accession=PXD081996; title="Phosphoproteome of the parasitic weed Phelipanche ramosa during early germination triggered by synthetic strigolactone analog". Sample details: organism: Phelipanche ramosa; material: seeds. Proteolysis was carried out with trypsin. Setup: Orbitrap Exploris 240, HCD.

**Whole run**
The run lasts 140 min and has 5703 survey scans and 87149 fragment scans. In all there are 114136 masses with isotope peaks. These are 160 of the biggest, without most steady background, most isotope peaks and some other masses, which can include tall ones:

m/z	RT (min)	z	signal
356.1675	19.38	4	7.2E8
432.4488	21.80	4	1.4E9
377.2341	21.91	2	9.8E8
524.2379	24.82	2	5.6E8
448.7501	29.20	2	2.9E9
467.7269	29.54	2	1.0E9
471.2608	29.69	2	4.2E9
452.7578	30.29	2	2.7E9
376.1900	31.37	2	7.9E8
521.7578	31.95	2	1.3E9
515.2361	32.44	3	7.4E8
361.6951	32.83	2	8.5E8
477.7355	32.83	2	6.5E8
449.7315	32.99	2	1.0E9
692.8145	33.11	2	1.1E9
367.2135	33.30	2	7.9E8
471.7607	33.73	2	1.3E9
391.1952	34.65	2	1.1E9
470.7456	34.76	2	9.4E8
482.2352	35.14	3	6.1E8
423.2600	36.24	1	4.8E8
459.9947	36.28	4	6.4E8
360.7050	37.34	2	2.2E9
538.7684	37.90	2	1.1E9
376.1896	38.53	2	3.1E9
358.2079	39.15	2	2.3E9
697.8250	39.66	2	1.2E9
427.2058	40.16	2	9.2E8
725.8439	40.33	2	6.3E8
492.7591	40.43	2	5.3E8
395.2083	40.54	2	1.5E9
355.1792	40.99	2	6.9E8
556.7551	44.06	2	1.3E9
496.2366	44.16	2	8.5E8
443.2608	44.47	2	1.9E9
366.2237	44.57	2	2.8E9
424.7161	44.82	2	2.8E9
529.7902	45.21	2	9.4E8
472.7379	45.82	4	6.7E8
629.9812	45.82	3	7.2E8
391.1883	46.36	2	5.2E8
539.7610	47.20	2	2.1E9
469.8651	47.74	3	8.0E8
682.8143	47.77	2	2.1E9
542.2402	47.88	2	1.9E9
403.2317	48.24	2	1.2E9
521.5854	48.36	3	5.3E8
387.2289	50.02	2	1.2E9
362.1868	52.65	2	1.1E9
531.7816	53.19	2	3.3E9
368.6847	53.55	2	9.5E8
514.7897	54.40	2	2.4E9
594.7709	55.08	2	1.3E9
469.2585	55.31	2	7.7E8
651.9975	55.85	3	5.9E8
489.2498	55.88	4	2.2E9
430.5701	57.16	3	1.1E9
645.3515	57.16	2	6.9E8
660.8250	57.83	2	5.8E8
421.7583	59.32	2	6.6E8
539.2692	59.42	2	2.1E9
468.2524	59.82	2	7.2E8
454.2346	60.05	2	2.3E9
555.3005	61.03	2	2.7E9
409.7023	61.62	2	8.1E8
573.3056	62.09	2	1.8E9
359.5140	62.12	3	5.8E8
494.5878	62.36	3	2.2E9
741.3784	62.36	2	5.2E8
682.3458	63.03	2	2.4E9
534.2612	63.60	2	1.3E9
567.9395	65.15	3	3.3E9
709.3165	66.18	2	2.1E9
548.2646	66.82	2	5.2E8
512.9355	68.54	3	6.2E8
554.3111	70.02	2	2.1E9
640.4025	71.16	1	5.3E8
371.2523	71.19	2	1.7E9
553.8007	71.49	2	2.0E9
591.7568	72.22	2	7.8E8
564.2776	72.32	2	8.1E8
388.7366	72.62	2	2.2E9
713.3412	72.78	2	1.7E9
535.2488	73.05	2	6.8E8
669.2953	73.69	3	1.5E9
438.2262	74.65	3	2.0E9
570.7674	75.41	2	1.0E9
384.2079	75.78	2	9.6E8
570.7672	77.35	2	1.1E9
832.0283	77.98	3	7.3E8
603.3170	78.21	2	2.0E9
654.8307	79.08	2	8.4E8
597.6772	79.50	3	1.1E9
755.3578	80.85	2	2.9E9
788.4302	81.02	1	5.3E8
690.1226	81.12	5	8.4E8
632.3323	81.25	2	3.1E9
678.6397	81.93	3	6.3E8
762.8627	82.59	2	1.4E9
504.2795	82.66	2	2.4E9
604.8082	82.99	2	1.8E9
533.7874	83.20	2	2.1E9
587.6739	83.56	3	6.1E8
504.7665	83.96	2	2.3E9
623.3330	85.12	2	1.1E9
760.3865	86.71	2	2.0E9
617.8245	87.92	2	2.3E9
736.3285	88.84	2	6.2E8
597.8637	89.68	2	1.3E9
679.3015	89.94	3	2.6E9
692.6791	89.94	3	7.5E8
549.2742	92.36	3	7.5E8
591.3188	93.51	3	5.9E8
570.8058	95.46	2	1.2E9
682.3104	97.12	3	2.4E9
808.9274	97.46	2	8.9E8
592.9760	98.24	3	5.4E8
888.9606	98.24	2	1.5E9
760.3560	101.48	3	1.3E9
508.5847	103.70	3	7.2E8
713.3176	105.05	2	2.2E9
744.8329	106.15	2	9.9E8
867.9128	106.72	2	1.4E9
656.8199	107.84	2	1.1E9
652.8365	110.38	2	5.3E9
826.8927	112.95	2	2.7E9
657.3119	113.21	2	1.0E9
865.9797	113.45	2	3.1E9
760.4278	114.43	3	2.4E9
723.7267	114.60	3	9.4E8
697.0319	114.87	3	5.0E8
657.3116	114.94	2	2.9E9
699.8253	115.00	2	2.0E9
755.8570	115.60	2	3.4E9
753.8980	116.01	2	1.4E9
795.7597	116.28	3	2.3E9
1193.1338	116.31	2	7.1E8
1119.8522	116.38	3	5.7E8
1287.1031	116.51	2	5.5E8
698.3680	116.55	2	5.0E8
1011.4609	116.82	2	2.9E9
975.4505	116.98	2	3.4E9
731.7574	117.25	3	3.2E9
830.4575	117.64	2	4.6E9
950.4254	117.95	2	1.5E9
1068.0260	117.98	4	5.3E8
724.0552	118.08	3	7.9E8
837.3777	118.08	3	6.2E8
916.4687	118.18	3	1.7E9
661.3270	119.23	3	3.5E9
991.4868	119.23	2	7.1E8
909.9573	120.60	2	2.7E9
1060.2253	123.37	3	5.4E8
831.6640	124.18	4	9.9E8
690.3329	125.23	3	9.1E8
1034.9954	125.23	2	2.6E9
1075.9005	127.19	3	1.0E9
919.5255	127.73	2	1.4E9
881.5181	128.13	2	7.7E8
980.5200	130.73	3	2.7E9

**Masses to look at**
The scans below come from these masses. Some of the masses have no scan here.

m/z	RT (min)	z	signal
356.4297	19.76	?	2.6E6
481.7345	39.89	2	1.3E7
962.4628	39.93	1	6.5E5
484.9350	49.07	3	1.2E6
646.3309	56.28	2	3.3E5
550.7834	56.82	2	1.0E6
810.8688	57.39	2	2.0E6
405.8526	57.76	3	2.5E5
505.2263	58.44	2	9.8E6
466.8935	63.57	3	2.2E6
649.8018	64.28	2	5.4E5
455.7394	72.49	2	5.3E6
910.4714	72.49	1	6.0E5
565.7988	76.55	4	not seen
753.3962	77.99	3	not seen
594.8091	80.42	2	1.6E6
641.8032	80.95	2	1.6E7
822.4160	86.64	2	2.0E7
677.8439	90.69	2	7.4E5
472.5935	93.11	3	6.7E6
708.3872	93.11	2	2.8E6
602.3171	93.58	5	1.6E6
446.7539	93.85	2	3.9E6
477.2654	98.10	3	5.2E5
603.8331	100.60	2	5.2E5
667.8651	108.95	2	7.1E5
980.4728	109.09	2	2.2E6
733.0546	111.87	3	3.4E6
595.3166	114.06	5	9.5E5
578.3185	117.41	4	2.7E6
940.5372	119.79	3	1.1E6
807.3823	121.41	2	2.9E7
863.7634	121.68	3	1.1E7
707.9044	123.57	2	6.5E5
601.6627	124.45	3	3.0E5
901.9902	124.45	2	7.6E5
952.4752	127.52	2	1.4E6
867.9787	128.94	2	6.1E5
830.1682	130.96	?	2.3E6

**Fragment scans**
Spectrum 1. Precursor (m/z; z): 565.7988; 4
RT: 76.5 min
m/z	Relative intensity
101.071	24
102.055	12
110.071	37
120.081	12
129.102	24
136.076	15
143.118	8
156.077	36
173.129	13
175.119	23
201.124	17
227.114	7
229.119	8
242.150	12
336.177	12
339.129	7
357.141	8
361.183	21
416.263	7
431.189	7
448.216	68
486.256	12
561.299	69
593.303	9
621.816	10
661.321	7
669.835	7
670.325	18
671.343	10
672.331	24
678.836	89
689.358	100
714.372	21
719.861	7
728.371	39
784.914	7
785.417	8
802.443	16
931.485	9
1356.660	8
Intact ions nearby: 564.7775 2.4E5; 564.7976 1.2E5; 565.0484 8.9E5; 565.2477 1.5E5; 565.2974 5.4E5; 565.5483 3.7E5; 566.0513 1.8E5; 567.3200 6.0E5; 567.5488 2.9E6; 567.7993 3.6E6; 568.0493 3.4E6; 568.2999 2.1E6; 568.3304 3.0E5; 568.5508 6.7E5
Peptide: KEEVKVEVEDGNVLQISGER at M+3 (confidence 99%)
Annotated peaks: 175.119 y1, 361.183 y3, 448.216 y4, 561.299 y5, 689.358 y6, 802.443 y7, 486.256 b4, 593.303 b10++, 621.816 b11++, 1356.660 b12, 678.836 b12++, 728.371 b13++, 784.914 b14++, 431.189 y4-NH3, 671.343 y6-H2O, 672.331 y6-NH3, 336.177 y6-H2O++, 785.417 y7-NH3, 669.835 b12-H2O++, 670.325 b12-NH3++, 719.861 b13-NH3++, 173.129 int IS-CO, 201.124 int IS, 229.119 int EV, 242.150 int LQ, 101.071 imm. Q, 102.055 imm. E

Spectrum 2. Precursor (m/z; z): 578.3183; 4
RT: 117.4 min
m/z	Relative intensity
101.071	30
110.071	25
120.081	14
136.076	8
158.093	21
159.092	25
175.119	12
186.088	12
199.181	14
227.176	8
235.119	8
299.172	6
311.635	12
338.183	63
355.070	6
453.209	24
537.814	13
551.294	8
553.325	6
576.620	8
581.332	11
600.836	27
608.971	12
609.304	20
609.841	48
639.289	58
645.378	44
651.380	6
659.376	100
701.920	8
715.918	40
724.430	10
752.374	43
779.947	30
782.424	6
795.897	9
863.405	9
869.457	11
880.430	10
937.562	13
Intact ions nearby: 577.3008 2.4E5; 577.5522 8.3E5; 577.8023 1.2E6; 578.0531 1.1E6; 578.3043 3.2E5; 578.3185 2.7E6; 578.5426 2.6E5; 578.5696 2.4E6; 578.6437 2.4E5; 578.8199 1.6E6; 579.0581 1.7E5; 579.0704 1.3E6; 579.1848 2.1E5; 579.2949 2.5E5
Peptide: RPWILASLHSGVIQLWDYR (confidence 99%)
Annotated peaks: 175.119 y1, 338.183 y2, 453.209 y3, 639.289 y4, 752.374 y5, 880.430 y6, 553.325 b4, 937.562 b8, 537.814 b9++, 581.332 b10++, 609.841 b11++, 659.376 b12++, 715.918 b13++, 779.947 b14++, 158.093 y1-NH3, 311.635 y4-NH3++, 863.405 y6-NH3, 600.836 b11-H2O++, 199.181 int IL-CO, 227.176 int IL, 101.071 imm. Q, 110.071 imm. H, 136.076 imm. Y, 159.092 imm. W

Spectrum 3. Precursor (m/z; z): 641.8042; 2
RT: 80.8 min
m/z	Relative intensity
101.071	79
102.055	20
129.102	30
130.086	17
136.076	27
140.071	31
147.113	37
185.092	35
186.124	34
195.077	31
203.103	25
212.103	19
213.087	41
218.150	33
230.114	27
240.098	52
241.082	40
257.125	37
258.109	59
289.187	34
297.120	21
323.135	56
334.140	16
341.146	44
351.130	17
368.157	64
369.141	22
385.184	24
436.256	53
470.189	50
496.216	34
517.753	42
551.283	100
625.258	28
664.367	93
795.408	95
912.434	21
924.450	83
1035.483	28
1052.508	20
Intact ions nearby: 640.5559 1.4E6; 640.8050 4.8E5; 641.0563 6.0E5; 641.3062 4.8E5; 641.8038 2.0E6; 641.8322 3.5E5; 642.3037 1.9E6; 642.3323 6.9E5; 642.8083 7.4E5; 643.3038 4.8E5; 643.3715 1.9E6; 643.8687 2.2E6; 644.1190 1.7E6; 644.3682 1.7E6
Peptide: ETQEMIDFAAK (confidence 50%); or ETQEMLDFAAK (confidence 50%)
Mass alone cannot separate the I and L versions.
Annotated peaks under the best match: 147.113 y1, 218.150 y2, 289.187 y3, 436.256 y4, 551.283 y5, 664.367 y6, 795.408 y7, 924.450 y8, 1052.508 y9, 129.102 y1-H2O, 130.086 y1-NH3, 1035.483 y9-NH3, 517.753 y9-H2O++, 213.087 b2-H2O, 341.146 b3-H2O, 470.189 b4-H2O, 102.055 a1, 203.103 a2, 212.103 int TQ-H2O, 230.114 int TQ, 240.098 int QE-H2O, 258.109 int QE, 334.140 int DFA, 101.071 imm. Q

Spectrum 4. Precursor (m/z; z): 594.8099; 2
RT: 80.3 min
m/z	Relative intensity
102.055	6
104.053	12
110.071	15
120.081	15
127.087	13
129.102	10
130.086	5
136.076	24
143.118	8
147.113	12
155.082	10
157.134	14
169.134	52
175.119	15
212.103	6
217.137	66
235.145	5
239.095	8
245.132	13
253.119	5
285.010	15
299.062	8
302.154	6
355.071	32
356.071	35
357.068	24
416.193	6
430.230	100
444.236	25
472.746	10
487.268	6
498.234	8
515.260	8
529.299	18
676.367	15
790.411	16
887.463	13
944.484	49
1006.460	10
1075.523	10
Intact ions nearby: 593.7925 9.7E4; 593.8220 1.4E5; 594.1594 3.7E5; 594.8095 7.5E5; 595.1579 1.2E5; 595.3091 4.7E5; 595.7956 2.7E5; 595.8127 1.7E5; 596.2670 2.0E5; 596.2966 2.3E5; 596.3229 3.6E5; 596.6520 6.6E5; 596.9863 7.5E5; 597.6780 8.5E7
Peptide: IMGPNFVPGEK (confidence 99%)
Annotated peaks: 147.113 y1, 430.230 y4, 529.299 y5, 676.367 y6, 790.411 y7, 887.463 y8, 444.236 y8++, 944.484 y9, 472.746 y9++, 1075.523 y10, 245.132 b2, 302.154 b3, 129.102 y1-H2O, 130.086 y1-NH3, 217.137 a2, 127.087 int GP-CO, 155.082 int GP, 212.103 int PN, 416.193 int GPNF, 102.055 imm. E, 104.053 imm. M, 120.081 imm. F

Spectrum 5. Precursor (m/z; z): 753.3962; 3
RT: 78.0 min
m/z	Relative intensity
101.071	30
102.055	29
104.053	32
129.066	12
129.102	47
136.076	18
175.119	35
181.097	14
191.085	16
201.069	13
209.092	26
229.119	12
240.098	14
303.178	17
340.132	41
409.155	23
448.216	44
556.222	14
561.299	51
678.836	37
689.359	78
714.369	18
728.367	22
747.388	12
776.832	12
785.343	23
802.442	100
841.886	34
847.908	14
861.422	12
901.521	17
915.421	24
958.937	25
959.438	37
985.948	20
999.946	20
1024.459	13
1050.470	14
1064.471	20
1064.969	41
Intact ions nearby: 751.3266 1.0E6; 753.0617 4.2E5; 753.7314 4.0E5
Peptide: KEEVKVEVEDGNVLQISGER at M+1 (confidence 90%)
Annotated peaks: 175.119 y1, 181.097 y3++, 448.216 y4, 561.299 y5, 689.359 y6, 802.442 y7, 678.836 b12++, 728.367 b13++, 747.388 prec-NH3+++, 101.071 imm. Q, 102.055 imm. E

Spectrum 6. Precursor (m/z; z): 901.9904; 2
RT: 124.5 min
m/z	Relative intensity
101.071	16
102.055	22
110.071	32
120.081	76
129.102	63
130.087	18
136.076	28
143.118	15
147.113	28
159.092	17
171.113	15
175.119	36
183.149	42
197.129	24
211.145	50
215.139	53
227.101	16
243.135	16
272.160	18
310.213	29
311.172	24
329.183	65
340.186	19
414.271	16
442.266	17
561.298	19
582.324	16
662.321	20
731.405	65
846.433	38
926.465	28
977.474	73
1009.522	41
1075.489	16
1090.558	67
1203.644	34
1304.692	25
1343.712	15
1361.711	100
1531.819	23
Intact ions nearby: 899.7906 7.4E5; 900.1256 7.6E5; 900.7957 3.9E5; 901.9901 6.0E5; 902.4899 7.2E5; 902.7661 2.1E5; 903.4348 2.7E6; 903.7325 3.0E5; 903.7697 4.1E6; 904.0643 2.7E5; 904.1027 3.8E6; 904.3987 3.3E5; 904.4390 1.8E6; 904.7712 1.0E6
Peptide: SAIGIGTLLMDGLGDTIR (confidence 99%)
Annotated peaks: 175.119 y1, 561.298 y5, 731.405 y7, 846.433 y8, 977.474 y9, 1090.558 y10, 1203.644 y11, 1304.692 y12, 1361.711 y13, 1531.819 y15, 272.160 b3, 329.183 b4, 442.266 b5, 1343.712 y13-H2O, 311.172 b4-H2O, 582.324 b7-H2O, 414.271 a5, 143.118 int IG-CO, 171.113 int IG, 197.129 int TL-H2O, 215.139 int TL

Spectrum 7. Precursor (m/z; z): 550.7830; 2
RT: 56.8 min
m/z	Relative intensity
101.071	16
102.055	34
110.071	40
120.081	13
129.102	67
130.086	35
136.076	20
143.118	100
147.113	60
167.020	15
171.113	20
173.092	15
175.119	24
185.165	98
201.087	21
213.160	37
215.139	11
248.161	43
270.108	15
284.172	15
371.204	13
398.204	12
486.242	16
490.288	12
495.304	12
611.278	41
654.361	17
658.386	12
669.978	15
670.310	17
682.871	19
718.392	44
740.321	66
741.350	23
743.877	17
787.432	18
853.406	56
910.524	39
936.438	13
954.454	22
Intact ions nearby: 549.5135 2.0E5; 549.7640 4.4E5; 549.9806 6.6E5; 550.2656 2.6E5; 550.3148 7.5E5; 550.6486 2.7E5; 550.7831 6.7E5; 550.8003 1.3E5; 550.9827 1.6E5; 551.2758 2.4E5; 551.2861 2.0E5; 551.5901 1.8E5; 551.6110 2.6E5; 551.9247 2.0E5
Peptide: [Gln->pyro-Glu]-QRVEDELTK (confidence 99%)
Annotated peaks: 147.113 y1, 248.161 y2, 490.288 y4, 611.278 b5, 740.321 b6, 853.406 b7, 954.454 b8, 129.102 y1-H2O, 130.086 y1-NH3, 936.438 b8-H2O, 101.071 imm. Q, 102.055 imm. E

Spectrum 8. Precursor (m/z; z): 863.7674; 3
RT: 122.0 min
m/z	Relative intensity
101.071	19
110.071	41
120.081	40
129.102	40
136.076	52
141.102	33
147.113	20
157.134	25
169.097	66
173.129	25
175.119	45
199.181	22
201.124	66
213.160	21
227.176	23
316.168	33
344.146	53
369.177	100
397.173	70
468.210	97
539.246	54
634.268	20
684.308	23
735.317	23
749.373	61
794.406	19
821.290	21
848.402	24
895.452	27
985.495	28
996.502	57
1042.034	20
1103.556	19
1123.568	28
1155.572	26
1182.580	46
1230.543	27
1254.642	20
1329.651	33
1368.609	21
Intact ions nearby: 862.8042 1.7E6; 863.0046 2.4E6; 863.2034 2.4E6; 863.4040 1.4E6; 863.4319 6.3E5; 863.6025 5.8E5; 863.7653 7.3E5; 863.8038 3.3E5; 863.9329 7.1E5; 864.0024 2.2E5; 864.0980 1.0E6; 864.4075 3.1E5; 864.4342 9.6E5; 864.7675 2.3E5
Peptide: SINPDEAVAYGAAVQAAILTGEGDEK (confidence 60%)
Annotated peaks: 147.113 y1, 634.268 y6, 735.317 y7, 848.402 y8, 1103.556 y11, 201.124 b2, 129.102 y1-H2O, 173.129 a2, 101.071 imm. Q, 136.076 imm. Y

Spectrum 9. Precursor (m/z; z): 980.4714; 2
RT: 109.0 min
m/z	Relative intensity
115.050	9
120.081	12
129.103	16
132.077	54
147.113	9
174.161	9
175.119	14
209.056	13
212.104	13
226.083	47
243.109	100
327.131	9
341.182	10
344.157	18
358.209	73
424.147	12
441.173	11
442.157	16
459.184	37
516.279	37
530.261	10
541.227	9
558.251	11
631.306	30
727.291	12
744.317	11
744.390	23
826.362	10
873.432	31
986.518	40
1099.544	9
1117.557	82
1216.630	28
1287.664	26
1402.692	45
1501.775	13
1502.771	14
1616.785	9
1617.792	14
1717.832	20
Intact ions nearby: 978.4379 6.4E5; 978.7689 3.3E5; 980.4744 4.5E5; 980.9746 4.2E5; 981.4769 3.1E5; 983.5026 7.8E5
Peptide: NQTDVDAVMLEIDGTPNK (confidence 99%)
Annotated peaks: 147.113 y1, 358.209 y3, 516.279 y5, 631.306 y6, 744.390 y7, 873.432 y8, 986.518 y9, 1117.557 y10, 1216.630 y11, 1287.664 y12, 1402.692 y13, 1616.785 y15, 1717.832 y16, 243.109 b2, 344.157 b3, 459.184 b4, 558.251 b5, 744.317 b7, 129.103 y1-H2O, 341.182 y3-NH3, 1099.544 y10-H2O, 226.083 b2-NH3, 327.131 b3-NH3, 441.173 b4-H2O, 442.157 b4-NH3, 541.227 b5-NH3, 727.291 b7-NH3, 826.362 b8-NH3, 530.261 a5, 212.104 int PN, 1617.792 y15 M+1

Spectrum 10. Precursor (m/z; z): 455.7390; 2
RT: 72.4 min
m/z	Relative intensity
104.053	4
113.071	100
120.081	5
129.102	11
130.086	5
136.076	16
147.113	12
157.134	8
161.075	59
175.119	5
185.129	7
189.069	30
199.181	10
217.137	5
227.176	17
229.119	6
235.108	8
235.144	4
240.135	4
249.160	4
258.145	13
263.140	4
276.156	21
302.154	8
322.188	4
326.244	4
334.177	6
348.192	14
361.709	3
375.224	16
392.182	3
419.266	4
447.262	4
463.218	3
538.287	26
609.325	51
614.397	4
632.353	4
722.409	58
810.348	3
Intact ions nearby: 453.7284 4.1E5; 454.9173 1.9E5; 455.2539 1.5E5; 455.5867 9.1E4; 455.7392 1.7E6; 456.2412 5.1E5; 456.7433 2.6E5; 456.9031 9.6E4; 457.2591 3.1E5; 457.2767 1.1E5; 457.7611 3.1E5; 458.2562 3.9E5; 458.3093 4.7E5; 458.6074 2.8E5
Peptide: GMLAYVEK (confidence 95%)
Annotated peaks: 147.113 y1, 276.156 y2, 375.224 y3, 538.287 y4, 609.325 y5, 722.409 y6, 361.709 y6++, 189.069 b2, 302.154 b3, 129.102 y1-H2O, 130.086 y1-NH3, 258.145 y2-H2O, 161.075 a2, 157.134 int LA-CO, 185.129 int LA, 229.119 int VE, 235.108 int AY, 235.144 int YV-CO, 263.140 int YV, 334.177 int AYV, 348.192 int LAY, 392.182 int YVE, 447.262 int LAYV, 463.218 int AYVE, 104.053 imm. M, 136.076 imm. Y

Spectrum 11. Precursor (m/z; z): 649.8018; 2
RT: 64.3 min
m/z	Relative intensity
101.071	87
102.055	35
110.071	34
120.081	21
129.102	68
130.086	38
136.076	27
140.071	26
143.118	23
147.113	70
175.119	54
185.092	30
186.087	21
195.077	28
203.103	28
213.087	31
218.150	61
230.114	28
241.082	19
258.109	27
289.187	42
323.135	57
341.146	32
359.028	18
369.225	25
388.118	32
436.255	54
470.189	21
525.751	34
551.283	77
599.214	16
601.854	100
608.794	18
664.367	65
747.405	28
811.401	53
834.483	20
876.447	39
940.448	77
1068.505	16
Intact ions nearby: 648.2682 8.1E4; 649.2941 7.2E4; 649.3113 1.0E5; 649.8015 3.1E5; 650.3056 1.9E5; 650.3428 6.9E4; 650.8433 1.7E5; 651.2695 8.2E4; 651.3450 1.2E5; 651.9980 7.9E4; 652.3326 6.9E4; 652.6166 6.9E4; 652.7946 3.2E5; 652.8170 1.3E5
Peptide: ETQEM[Oxidation]IDFAAK (confidence 50%); or ETQEM[Oxidation]LDFAAK (confidence 50%)
Mass alone cannot separate the I and L versions.
Annotated peaks under the best match: 147.113 y1, 218.150 y2, 289.187 y3, 436.255 y4, 551.283 y5, 664.367 y6, 811.401 y7, 940.448 y8, 1068.505 y9, 129.102 y1-H2O, 130.086 y1-NH3, 747.405 y7-CH4SO, 876.447 y8-CH4SO, 525.751 y9-H2O++, 213.087 b2-H2O, 341.146 b3-H2O, 470.189 b4-H2O, 102.055 a1, 203.103 a2, 230.114 int TQ, 258.109 int QE, 101.071 imm. Q, 120.081 imm. F

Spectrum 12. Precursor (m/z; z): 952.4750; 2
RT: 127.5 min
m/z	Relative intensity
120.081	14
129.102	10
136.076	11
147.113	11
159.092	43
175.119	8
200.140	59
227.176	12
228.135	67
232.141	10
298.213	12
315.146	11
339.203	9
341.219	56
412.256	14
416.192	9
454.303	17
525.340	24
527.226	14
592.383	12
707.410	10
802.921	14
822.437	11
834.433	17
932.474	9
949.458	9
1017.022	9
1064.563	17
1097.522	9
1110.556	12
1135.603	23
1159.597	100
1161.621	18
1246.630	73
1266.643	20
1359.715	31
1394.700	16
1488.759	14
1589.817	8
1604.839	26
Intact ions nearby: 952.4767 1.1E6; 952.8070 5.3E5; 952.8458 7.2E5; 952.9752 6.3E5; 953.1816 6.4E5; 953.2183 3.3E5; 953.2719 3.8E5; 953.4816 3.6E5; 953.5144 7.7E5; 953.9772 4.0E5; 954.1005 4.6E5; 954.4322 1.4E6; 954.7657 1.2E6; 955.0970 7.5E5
Peptide: GAWTELSPLDVMQMLGR (confidence 99%)
Annotated peaks: 175.119 y1, 232.141 y2, 834.433 y7, 949.458 y8, 1159.597 y10, 1246.630 y11, 1359.715 y12, 1488.759 y13, 1589.817 y14, 315.146 b3, 416.192 b4, 527.226 b5-H2O, 159.092 imm. W

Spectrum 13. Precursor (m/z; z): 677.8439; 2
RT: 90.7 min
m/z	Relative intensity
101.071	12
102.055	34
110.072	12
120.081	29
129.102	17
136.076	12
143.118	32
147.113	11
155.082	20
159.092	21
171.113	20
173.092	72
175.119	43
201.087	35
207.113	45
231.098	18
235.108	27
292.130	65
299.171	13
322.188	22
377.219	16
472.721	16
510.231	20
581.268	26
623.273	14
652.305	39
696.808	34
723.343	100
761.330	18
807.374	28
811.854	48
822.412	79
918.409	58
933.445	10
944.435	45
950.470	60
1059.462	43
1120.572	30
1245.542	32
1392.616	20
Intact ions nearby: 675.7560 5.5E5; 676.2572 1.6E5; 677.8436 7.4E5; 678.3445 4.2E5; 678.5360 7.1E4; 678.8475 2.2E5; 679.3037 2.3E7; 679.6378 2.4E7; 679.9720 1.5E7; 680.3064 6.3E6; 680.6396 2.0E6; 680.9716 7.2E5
Peptide: SFGLQVAAAGYDR (confidence 99%)
Annotated peaks: 175.119 y1, 510.231 y4, 581.268 y5, 652.305 y6, 723.343 y7, 822.412 y8, 950.470 y9, 1120.572 y11, 235.108 b2, 292.130 b3, 933.445 y9-NH3, 207.113 a2, 143.118 int GL-CO, 171.113 int GL, 299.171 int GLQ, 101.071 imm. Q, 120.081 imm. F, 136.076 imm. Y

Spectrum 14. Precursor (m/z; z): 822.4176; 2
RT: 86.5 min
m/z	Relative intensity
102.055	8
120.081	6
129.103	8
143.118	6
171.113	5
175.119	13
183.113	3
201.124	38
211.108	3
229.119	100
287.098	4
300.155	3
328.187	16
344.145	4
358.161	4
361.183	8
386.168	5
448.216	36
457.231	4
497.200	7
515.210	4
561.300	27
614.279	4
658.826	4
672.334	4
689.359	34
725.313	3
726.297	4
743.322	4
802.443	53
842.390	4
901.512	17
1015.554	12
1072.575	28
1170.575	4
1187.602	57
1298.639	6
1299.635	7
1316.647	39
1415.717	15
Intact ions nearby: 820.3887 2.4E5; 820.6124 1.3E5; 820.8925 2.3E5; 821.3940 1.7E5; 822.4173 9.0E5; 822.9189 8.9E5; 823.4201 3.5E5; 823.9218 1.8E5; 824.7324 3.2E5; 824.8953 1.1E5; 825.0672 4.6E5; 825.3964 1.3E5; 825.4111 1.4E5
Peptide: VEVEDGNVLQISGER (confidence 99%)
Annotated peaks: 175.119 y1, 361.183 y3, 448.216 y4, 561.300 y5, 689.359 y6, 802.443 y7, 901.512 y8, 1015.554 y9, 1072.575 y10, 1187.602 y11, 1316.647 y12, 658.826 y12++, 1415.717 y13, 229.119 b2, 328.187 b3, 457.231 b4, 743.322 b7, 842.390 b8, 672.334 y6-NH3, 1170.575 y11-NH3, 1298.639 y12-H2O, 211.108 b2-H2O, 725.313 b7-H2O, 726.297 b7-NH3, 201.124 a2, 287.098 int DGN, 344.145 int VED, 358.161 int EVE, 386.168 int DGNV, 102.055 imm. E, 1299.635 y12-H2O M+1

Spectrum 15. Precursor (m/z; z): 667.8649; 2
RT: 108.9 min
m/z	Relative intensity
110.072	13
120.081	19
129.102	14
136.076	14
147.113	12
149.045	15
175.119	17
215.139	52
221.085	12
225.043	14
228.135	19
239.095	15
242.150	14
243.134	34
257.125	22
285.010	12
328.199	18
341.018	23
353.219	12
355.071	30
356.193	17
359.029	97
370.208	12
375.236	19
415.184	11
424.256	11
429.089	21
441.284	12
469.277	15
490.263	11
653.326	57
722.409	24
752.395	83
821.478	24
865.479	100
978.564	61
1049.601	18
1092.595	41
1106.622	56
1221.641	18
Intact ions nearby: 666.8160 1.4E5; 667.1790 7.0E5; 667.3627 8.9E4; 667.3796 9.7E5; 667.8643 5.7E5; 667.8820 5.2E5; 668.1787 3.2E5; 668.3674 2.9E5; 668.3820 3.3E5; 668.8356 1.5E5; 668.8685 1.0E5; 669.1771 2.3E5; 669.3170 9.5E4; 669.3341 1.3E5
Peptide: IEGDVVTLDFVK (confidence 99%)
Annotated peaks: 147.113 y1, 722.409 y6, 821.478 y7, 1092.595 y10, 1221.641 y11, 243.134 b2, 415.184 b4, 129.102 y1-H2O, 490.263 y4-H2O, 215.139 a2, 120.081 imm. F

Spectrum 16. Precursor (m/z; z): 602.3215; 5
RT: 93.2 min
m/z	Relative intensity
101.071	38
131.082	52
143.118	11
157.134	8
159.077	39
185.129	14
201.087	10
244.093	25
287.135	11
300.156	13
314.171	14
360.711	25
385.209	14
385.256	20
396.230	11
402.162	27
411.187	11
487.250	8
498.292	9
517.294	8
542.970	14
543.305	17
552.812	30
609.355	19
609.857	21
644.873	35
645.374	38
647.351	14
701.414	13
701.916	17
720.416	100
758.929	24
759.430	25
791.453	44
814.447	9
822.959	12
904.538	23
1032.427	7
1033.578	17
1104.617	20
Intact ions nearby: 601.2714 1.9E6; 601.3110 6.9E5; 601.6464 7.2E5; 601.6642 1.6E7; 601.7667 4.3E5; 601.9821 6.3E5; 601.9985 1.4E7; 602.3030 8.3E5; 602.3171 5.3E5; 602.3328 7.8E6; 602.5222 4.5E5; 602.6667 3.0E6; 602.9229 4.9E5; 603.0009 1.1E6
Peptide: EAAEN[Deamidated]TLLAYKSAQDIALAELAPTHPIR (confidence 75%); or EAAENTLLAYKSAQDIALAELAPTHPIR at M+1 (confidence 10%)
Either deamidation, or the instrument picked a heavier isotope.
Annotated peaks under the best match: 385.256 y3, 720.416 y6, 360.711 y6++, 791.453 y7, 396.230 y7++, 904.538 y8, 1033.578 y9, 517.294 y9++, 1104.617 y10, 552.812 y10++, 609.355 y11++, 644.873 y12++, 701.414 y13++, 758.929 y14++, 822.959 y15++, 201.087 b2, 814.447 y15-NH3++, 131.082 int SA-CO, 157.134 int LA-CO, 159.077 int SA, 185.129 int LA, 244.093 int QD, 287.135 int SAQ, 300.156 int DIA, 314.171 int LAE, 385.209 int ALAE, 402.162 int SAQD, 101.071 imm. Q, 609.857 y11++ M+1, 645.374 y12++ M+1, 701.916 y13++ M+1, 759.430 y14++ M+1

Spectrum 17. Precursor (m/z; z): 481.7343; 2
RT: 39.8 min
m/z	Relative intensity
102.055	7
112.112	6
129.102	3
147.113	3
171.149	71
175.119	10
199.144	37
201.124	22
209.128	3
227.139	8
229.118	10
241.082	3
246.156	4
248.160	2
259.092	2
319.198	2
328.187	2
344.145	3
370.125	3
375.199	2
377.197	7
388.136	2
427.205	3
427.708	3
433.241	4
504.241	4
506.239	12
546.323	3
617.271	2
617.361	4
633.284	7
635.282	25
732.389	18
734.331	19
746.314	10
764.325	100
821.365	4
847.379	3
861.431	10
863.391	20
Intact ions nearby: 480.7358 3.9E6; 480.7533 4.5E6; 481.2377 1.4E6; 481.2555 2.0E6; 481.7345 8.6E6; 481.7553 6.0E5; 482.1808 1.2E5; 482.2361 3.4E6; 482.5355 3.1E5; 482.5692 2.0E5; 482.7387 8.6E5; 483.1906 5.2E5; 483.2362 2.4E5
Peptide: VVEEEMAR (confidence 99%)
Annotated peaks: 175.119 y1, 246.156 y2, 377.197 y3, 506.239 y4, 635.282 y5, 764.325 y6, 863.391 y7, 199.144 b2, 328.187 b3, 617.271 y5-H2O, 746.314 y6-H2O, 171.149 a2, 201.124 int VE-CO, 229.118 int VE, 241.082 int EE-H2O, 259.092 int EE, 370.125 int EEE-H2O, 388.136 int EEE, 102.055 imm. E

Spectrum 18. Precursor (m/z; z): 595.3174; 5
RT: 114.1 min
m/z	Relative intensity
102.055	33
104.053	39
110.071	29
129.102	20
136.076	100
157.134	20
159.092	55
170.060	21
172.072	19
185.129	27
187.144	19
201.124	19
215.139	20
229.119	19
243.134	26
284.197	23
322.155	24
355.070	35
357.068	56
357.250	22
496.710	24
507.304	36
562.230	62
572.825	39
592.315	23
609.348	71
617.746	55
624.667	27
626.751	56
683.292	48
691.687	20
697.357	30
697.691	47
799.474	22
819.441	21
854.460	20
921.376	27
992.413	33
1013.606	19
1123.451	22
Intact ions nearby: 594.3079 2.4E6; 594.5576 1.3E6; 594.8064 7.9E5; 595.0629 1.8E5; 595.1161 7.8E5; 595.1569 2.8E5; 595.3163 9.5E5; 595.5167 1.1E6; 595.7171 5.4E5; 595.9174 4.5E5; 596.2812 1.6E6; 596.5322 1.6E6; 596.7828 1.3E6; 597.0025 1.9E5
Peptide: WYDLIMAHKEELGQLMTLEQGKPLK at M+1 (confidence 60%)
Annotated peaks: 357.250 y3, 799.474 y7, 1013.606 y9, 507.304 y9++, 572.825 y10++, 129.102 y1-H2O, 322.155 a2, 102.055 imm. E, 104.053 imm. M, 110.071 imm. H, 136.076 imm. Y, 159.092 imm. W

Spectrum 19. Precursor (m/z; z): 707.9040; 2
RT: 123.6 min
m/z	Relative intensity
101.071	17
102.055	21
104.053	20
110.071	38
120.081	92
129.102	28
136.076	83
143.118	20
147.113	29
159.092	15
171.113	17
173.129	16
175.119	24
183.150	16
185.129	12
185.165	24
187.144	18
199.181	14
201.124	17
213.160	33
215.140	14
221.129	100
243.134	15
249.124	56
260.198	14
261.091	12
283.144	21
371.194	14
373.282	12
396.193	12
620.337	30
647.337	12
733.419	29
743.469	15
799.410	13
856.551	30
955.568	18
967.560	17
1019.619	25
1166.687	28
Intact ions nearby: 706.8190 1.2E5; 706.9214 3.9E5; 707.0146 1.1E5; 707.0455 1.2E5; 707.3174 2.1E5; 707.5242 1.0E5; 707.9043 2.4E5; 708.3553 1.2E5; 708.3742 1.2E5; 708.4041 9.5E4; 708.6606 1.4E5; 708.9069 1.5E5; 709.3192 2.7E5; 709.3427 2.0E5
Peptide: TFFYLEQLILK (confidence 50%); or TFFYLEQLIIK (confidence 50%)
Mass alone cannot separate the I and L versions.
Annotated peaks under the best match: 147.113 y1, 260.198 y2, 373.282 y3, 743.469 y6, 856.551 y7, 1019.619 y8, 1166.687 y9, 249.124 b2, 396.193 b3, 129.102 y1-H2O, 221.129 a2, 215.140 int LE-CO, 243.134 int LE, 371.194 int LEQ, 101.071 imm. Q, 102.055 imm. E, 120.081 imm. F, 136.076 imm. Y

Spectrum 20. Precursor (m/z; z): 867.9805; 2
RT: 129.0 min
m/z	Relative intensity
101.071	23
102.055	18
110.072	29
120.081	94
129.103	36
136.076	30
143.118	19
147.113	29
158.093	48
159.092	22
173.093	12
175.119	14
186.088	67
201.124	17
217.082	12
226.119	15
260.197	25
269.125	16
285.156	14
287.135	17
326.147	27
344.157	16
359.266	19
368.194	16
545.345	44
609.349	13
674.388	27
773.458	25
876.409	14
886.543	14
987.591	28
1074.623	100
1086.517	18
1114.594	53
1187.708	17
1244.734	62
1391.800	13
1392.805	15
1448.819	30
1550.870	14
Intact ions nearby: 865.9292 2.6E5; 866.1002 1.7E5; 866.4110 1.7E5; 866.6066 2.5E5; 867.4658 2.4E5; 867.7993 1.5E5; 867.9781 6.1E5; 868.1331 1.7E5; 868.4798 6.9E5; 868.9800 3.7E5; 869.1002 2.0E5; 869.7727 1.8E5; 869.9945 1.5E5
Peptide: none found

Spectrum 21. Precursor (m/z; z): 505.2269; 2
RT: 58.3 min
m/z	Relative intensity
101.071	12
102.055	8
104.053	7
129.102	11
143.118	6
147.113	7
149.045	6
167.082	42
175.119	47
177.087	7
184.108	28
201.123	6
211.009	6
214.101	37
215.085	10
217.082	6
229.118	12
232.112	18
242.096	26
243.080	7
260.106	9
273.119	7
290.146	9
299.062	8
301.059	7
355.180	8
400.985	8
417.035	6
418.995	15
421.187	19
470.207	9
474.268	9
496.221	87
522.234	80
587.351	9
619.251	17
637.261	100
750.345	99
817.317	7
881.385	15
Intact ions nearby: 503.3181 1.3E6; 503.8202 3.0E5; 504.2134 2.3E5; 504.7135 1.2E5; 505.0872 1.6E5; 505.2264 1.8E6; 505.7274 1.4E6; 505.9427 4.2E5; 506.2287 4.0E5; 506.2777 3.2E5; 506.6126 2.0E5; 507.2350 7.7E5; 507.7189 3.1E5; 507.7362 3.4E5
Peptide: QMLDTMDR (confidence 50%); or QMIDTMDR (confidence 50%)
Mass alone cannot separate the I and L versions.
Annotated peaks under the best match: 175.119 y1, 290.146 y2, 421.187 y3, 522.234 y4, 637.261 y5, 750.345 y6, 881.385 y7, 260.106 b2, 273.119 y2-NH3, 619.251 y5-H2O, 242.096 b2-H2O, 243.080 b2-NH3, 355.180 b3-H2O, 470.207 b4-H2O, 817.317 b7-H2O, 101.071 a1, 232.112 a2, 496.221 prec-H2O++, 201.123 int LD-CO, 217.082 int DT, 229.118 int LD, 104.053 imm. M

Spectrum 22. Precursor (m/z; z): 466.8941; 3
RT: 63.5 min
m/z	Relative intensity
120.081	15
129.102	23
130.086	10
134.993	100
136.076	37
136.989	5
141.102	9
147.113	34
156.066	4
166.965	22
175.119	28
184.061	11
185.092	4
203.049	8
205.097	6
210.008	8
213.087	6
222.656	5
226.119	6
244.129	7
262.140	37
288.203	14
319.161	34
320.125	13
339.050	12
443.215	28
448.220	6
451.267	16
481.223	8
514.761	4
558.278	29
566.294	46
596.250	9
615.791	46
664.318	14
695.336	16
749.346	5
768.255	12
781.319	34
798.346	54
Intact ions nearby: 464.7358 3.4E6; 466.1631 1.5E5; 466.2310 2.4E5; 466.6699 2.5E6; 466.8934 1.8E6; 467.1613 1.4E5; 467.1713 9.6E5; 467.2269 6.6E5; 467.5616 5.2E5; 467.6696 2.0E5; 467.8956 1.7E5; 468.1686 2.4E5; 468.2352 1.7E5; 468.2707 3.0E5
Peptide: APDSYYEELRR (confidence 99%)
Annotated peaks: 175.119 y1, 222.656 y3++, 514.761 y7++, 558.278 y8++, 615.791 y9++, 664.318 y10++, 443.215 y10+++, 141.102 a2, 136.076 imm. Y

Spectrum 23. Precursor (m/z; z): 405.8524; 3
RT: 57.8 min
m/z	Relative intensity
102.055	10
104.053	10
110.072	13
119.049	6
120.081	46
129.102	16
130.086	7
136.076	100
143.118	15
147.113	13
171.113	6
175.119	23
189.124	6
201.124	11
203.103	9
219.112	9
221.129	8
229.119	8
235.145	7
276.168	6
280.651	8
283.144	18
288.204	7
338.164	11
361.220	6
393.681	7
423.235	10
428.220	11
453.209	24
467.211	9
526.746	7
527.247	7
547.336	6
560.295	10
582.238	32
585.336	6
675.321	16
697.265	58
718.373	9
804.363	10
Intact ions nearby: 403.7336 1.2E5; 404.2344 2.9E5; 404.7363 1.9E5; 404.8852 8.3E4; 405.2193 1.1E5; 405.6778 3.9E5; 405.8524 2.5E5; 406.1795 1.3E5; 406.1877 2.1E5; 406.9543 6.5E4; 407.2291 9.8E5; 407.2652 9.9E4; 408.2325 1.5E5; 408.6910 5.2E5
Peptide: YFTEDHFTR (confidence 99%)
Annotated peaks: 175.119 y1, 276.168 y2, 423.235 y3, 560.295 y4, 280.651 y4++, 675.321 y5, 338.164 y5++, 804.363 y6, 453.209 y7++, 526.746 y8++, 393.681 y6-H2O++, 283.144 a2, 102.055 imm. E, 110.072 imm. H, 120.081 imm. F, 136.076 imm. Y, 527.247 y8++ M+1

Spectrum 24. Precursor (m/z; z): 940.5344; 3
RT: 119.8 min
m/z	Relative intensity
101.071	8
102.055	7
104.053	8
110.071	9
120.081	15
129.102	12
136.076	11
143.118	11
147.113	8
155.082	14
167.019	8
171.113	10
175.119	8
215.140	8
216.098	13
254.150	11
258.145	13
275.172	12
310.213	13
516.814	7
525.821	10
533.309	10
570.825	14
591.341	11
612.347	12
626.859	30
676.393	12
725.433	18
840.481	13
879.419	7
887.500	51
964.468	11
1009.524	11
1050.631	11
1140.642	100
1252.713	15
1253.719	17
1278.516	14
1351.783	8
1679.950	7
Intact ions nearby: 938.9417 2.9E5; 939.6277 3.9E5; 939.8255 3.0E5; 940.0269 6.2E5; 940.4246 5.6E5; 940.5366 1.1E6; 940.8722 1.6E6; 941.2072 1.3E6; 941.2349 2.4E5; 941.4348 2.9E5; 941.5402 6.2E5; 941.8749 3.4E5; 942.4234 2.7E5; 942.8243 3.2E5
Peptide: ILRPGLAVSE[Methyl]MAVSQLPGVPSAVWTVK (confidence 20%); or ILR[Methyl]PGLAVSEMAVSQLPGVPSAVWTVK (confidence 15%)
These differ only in where the modification sits.
Annotated peaks under the best match: 147.113 y1, 533.309 y4, 887.500 y8, 1140.642 y11, 570.825 y11++, 1253.719 y12, 1050.631 b10, 525.821 b10++, 591.341 b11++, 1252.713 b12, 626.859 b12++, 1351.783 b13, 676.393 b13++, 1679.950 b16, 840.481 b16++, 129.102 y1-H2O, 516.814 b10-H2O++, 143.118 int GL-CO, 155.082 int PG, 171.113 int GL, 216.098 int SQ, 254.150 int PGV, 258.145 int AVS, 101.071 imm. Q, 104.053 imm. M

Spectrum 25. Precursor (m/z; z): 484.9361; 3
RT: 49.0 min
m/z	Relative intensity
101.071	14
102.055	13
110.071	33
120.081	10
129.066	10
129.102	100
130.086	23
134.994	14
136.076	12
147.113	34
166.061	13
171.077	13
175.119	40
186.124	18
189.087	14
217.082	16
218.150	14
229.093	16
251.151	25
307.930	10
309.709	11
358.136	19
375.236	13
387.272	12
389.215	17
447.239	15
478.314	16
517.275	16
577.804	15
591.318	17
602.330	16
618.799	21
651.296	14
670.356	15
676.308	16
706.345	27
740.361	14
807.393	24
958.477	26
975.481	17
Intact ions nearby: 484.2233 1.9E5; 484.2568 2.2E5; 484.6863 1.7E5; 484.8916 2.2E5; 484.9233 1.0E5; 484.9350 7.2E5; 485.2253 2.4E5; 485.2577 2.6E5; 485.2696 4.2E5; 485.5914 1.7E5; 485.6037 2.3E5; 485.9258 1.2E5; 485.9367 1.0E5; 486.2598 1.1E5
Peptide: IHKVPATDMEALK (confidence 99%)
Annotated peaks: 147.113 y1, 591.318 y5, 706.345 y6, 807.393 y7, 975.481 y9, 670.356 y12++, 447.239 y12+++, 251.151 b2, 478.314 b4, 129.102 y1-H2O, 130.086 y1-NH3, 102.055 imm. E, 110.071 imm. H

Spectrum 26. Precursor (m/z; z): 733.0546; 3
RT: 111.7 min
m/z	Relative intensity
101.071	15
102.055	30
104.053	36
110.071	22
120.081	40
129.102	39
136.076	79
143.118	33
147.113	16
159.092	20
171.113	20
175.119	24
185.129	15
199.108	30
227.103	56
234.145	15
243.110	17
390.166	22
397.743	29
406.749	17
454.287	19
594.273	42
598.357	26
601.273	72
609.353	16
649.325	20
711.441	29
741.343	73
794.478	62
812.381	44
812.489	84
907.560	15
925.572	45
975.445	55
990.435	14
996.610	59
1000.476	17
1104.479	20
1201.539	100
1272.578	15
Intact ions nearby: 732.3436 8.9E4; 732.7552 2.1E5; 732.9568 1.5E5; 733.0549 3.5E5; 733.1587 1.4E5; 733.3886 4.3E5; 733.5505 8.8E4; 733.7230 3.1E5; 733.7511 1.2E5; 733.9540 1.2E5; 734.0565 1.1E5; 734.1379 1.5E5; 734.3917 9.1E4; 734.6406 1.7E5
Peptide: K[Methyl]GE[Methyl]AALLTIAPEYAFGSSESK (confidence 85%)
Annotated peaks: 147.113 y1, 234.145 y2, 594.273 y6, 741.343 y7, 812.381 y8, 975.445 y9, 1104.479 y10, 1201.539 y11, 601.273 y11++, 1272.578 y12, 598.357 b6, 711.441 b7, 812.489 b8, 406.749 b8++, 925.572 b9, 996.610 b10, 129.102 y1-H2O, 199.108 b4-NH3++, 794.478 b8-H2O, 397.743 b8-H2O++, 907.560 b9-H2O, 454.287 b9-H2O++, 185.129 int AL, 227.103 int PE, 390.166 int PEY, 102.055 imm. E, 120.081 imm. F, 136.076 imm. Y

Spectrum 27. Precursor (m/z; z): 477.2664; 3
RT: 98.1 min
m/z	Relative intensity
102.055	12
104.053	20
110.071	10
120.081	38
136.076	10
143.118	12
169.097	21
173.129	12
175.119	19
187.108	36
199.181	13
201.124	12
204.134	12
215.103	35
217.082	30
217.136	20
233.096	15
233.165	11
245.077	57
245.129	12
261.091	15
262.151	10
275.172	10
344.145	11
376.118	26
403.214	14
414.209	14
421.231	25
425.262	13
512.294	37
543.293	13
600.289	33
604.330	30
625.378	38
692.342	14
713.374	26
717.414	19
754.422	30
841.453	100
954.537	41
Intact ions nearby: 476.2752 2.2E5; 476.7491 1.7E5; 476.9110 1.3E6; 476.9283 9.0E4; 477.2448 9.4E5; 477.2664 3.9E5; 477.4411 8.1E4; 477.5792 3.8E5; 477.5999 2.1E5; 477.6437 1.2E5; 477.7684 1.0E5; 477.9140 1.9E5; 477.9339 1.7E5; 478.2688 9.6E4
Peptide: RQEWLLSELGGK[Methyl] (confidence 20%); or RQEWLLSE[Methyl]LGGK (confidence 10%)
These differ only in where the modification sits.
Annotated peaks under the best match: 275.172 y3, 604.330 y6, 717.414 y7, 414.209 b3, 600.289 b4, 713.374 b5, 143.118 y1-H2O, 201.124 y2-NH3, 102.055 imm. E

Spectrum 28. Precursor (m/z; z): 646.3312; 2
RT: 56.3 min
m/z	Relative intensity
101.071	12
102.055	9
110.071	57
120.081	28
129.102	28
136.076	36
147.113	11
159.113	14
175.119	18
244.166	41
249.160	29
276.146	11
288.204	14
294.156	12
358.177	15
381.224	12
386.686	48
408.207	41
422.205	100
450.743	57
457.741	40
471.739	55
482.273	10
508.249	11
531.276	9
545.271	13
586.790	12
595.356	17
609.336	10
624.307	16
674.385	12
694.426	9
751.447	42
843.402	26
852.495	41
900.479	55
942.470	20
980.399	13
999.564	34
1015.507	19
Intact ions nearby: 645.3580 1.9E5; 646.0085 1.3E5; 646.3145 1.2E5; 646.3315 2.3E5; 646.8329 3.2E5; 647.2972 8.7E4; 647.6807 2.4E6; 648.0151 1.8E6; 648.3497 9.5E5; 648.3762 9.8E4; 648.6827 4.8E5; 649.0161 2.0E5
Peptide: LYDPEKEELR (confidence 65%); or IYDPEKEELR (confidence 35%)
Mass alone cannot separate the I and L versions.
Annotated peaks under the best match: 175.119 y1, 288.204 y2, 674.385 y5, 900.479 y7, 450.743 y7++, 1015.507 y8, 249.160 a2, 102.055 imm. E, 136.076 imm. Y

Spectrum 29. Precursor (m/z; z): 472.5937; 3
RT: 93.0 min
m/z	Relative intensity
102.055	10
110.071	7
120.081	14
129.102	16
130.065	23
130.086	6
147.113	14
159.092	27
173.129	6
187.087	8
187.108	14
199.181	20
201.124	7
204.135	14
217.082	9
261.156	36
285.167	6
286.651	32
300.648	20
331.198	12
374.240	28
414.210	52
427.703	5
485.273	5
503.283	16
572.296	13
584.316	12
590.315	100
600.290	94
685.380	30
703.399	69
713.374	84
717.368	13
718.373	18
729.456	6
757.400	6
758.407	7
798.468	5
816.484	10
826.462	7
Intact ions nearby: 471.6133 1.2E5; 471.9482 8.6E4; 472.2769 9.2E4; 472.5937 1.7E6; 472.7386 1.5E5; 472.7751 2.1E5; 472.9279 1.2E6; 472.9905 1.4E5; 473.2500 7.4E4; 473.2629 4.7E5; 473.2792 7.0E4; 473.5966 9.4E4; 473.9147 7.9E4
Peptide: RQEWLLSELGGK (confidence 99%)
Annotated peaks: 147.113 y1, 204.135 y2, 261.156 y3, 374.240 y4, 503.283 y5, 590.315 y6, 703.399 y7, 816.484 y8, 285.167 b2, 414.210 b3, 600.290 b4, 300.648 b4++, 713.374 b5, 826.462 b6, 129.102 y1-H2O, 130.086 y1-NH3, 187.108 y2-NH3, 485.273 y5-H2O, 798.468 y8-H2O, 572.296 a4, 685.380 a5, 173.129 int LS-CO, 201.124 int LS, 217.082 int SE, 102.055 imm. E, 159.092 imm. W

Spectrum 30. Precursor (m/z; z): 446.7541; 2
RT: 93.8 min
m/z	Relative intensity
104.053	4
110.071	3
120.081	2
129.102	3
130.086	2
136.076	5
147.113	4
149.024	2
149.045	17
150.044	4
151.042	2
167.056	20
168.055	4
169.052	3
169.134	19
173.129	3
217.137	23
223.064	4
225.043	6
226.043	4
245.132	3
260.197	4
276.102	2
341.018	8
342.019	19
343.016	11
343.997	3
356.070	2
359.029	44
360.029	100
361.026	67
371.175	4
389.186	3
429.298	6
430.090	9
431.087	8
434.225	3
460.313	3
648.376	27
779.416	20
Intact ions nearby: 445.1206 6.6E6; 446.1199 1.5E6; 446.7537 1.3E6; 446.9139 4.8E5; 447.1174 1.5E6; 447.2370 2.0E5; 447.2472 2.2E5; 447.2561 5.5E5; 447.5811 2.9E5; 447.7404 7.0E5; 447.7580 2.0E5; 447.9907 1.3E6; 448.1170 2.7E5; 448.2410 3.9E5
Peptide: not identified

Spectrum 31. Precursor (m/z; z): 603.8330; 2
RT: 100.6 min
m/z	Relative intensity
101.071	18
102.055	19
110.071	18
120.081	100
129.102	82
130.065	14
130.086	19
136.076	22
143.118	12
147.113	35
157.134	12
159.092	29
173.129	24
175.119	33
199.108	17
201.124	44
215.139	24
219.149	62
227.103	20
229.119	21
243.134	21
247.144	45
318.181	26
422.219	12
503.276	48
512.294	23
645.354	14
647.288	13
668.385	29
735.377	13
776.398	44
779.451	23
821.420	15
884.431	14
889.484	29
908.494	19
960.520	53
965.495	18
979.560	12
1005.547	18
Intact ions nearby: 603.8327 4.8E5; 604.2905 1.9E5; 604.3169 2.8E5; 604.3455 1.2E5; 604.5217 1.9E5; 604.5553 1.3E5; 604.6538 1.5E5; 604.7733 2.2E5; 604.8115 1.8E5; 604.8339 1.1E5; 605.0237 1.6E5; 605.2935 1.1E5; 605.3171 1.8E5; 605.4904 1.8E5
Peptide: VFAIMEQLQK (confidence 99%)
Annotated peaks: 147.113 y1, 645.354 y5, 776.398 y6, 889.484 y7, 960.520 y8, 247.144 b2, 318.181 b3, 129.102 y1-H2O, 130.086 y1-NH3, 219.149 a2, 101.071 imm. Q, 102.055 imm. E, 120.081 imm. F

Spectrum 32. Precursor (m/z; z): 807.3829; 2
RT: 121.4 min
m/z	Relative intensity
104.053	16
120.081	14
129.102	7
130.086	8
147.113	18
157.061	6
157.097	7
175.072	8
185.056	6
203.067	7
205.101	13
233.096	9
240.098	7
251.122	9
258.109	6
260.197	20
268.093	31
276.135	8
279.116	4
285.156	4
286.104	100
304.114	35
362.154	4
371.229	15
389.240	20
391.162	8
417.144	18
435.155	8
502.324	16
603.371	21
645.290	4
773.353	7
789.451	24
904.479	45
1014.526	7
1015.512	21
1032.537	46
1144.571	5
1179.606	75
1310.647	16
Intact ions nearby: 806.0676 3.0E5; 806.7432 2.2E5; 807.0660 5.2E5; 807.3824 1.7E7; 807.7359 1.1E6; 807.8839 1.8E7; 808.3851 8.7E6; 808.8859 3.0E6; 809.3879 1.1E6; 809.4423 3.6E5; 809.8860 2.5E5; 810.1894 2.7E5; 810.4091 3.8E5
Peptide: none found

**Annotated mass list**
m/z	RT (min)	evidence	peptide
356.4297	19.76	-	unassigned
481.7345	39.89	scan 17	VVEEEMAR
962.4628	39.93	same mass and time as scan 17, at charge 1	VVEEEMAR
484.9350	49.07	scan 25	IHKVPATDMEALK
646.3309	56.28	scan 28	LYDPEKEELR (I or L uncertain)
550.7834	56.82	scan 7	[Gln->pyro-Glu]-QRVEDELTK
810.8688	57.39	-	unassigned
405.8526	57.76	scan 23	YFTEDHFTR
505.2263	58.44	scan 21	QMLDTMDR (I or L uncertain)
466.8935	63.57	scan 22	APDSYYEELRR
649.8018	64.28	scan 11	ETQEM[Oxidation]IDFAAK (I or L uncertain)
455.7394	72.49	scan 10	GMLAYVEK
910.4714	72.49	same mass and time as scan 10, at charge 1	GMLAYVEK
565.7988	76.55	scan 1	KEEVKVEVEDGNVLQISGER at M+3
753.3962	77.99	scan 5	KEEVKVEVEDGNVLQISGER at M+1
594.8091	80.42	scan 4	IMGPNFVPGEK
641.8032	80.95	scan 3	ETQEMIDFAAK (I or L uncertain)
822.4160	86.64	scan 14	VEVEDGNVLQISGER
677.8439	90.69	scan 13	SFGLQVAAAGYDR
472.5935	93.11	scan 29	RQEWLLSELGGK
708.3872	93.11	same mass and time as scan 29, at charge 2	RQEWLLSELGGK
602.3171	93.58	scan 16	EAAEN[Deamidated]TLLAYKSAQDIALAELAPTHPIR (uncertain)
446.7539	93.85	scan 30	unassigned
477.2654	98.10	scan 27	RQEWLLSELGGK[Methyl] (only a guess)
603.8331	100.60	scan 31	VFAIMEQLQK
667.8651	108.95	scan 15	IEGDVVTLDFVK
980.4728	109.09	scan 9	NQTDVDAVMLEIDGTPNK
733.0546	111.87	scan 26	K[Methyl]GE[Methyl]AALLTIAPEYAFGSSESK
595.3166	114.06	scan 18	WYDLIMAHKEELGQLMTLEQGKPLK at M+1 (uncertain)
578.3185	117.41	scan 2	RPWILASLHSGVIQLWDYR
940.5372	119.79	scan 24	ILRPGLAVSE[Methyl]MAVSQLPGVPSAVWTVK (only a guess)
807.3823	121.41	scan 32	unassigned
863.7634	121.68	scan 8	SINPDEAVAYGAAVQAAILTGEGDEK (uncertain)
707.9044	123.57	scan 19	TFFYLEQLILK (I or L uncertain)
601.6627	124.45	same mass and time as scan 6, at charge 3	SAIGIGTLLMDGLGDTIR
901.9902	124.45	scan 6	SAIGIGTLLMDGLGDTIR
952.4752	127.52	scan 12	GAWTELSPLDVMQMLGR
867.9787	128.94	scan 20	unassigned
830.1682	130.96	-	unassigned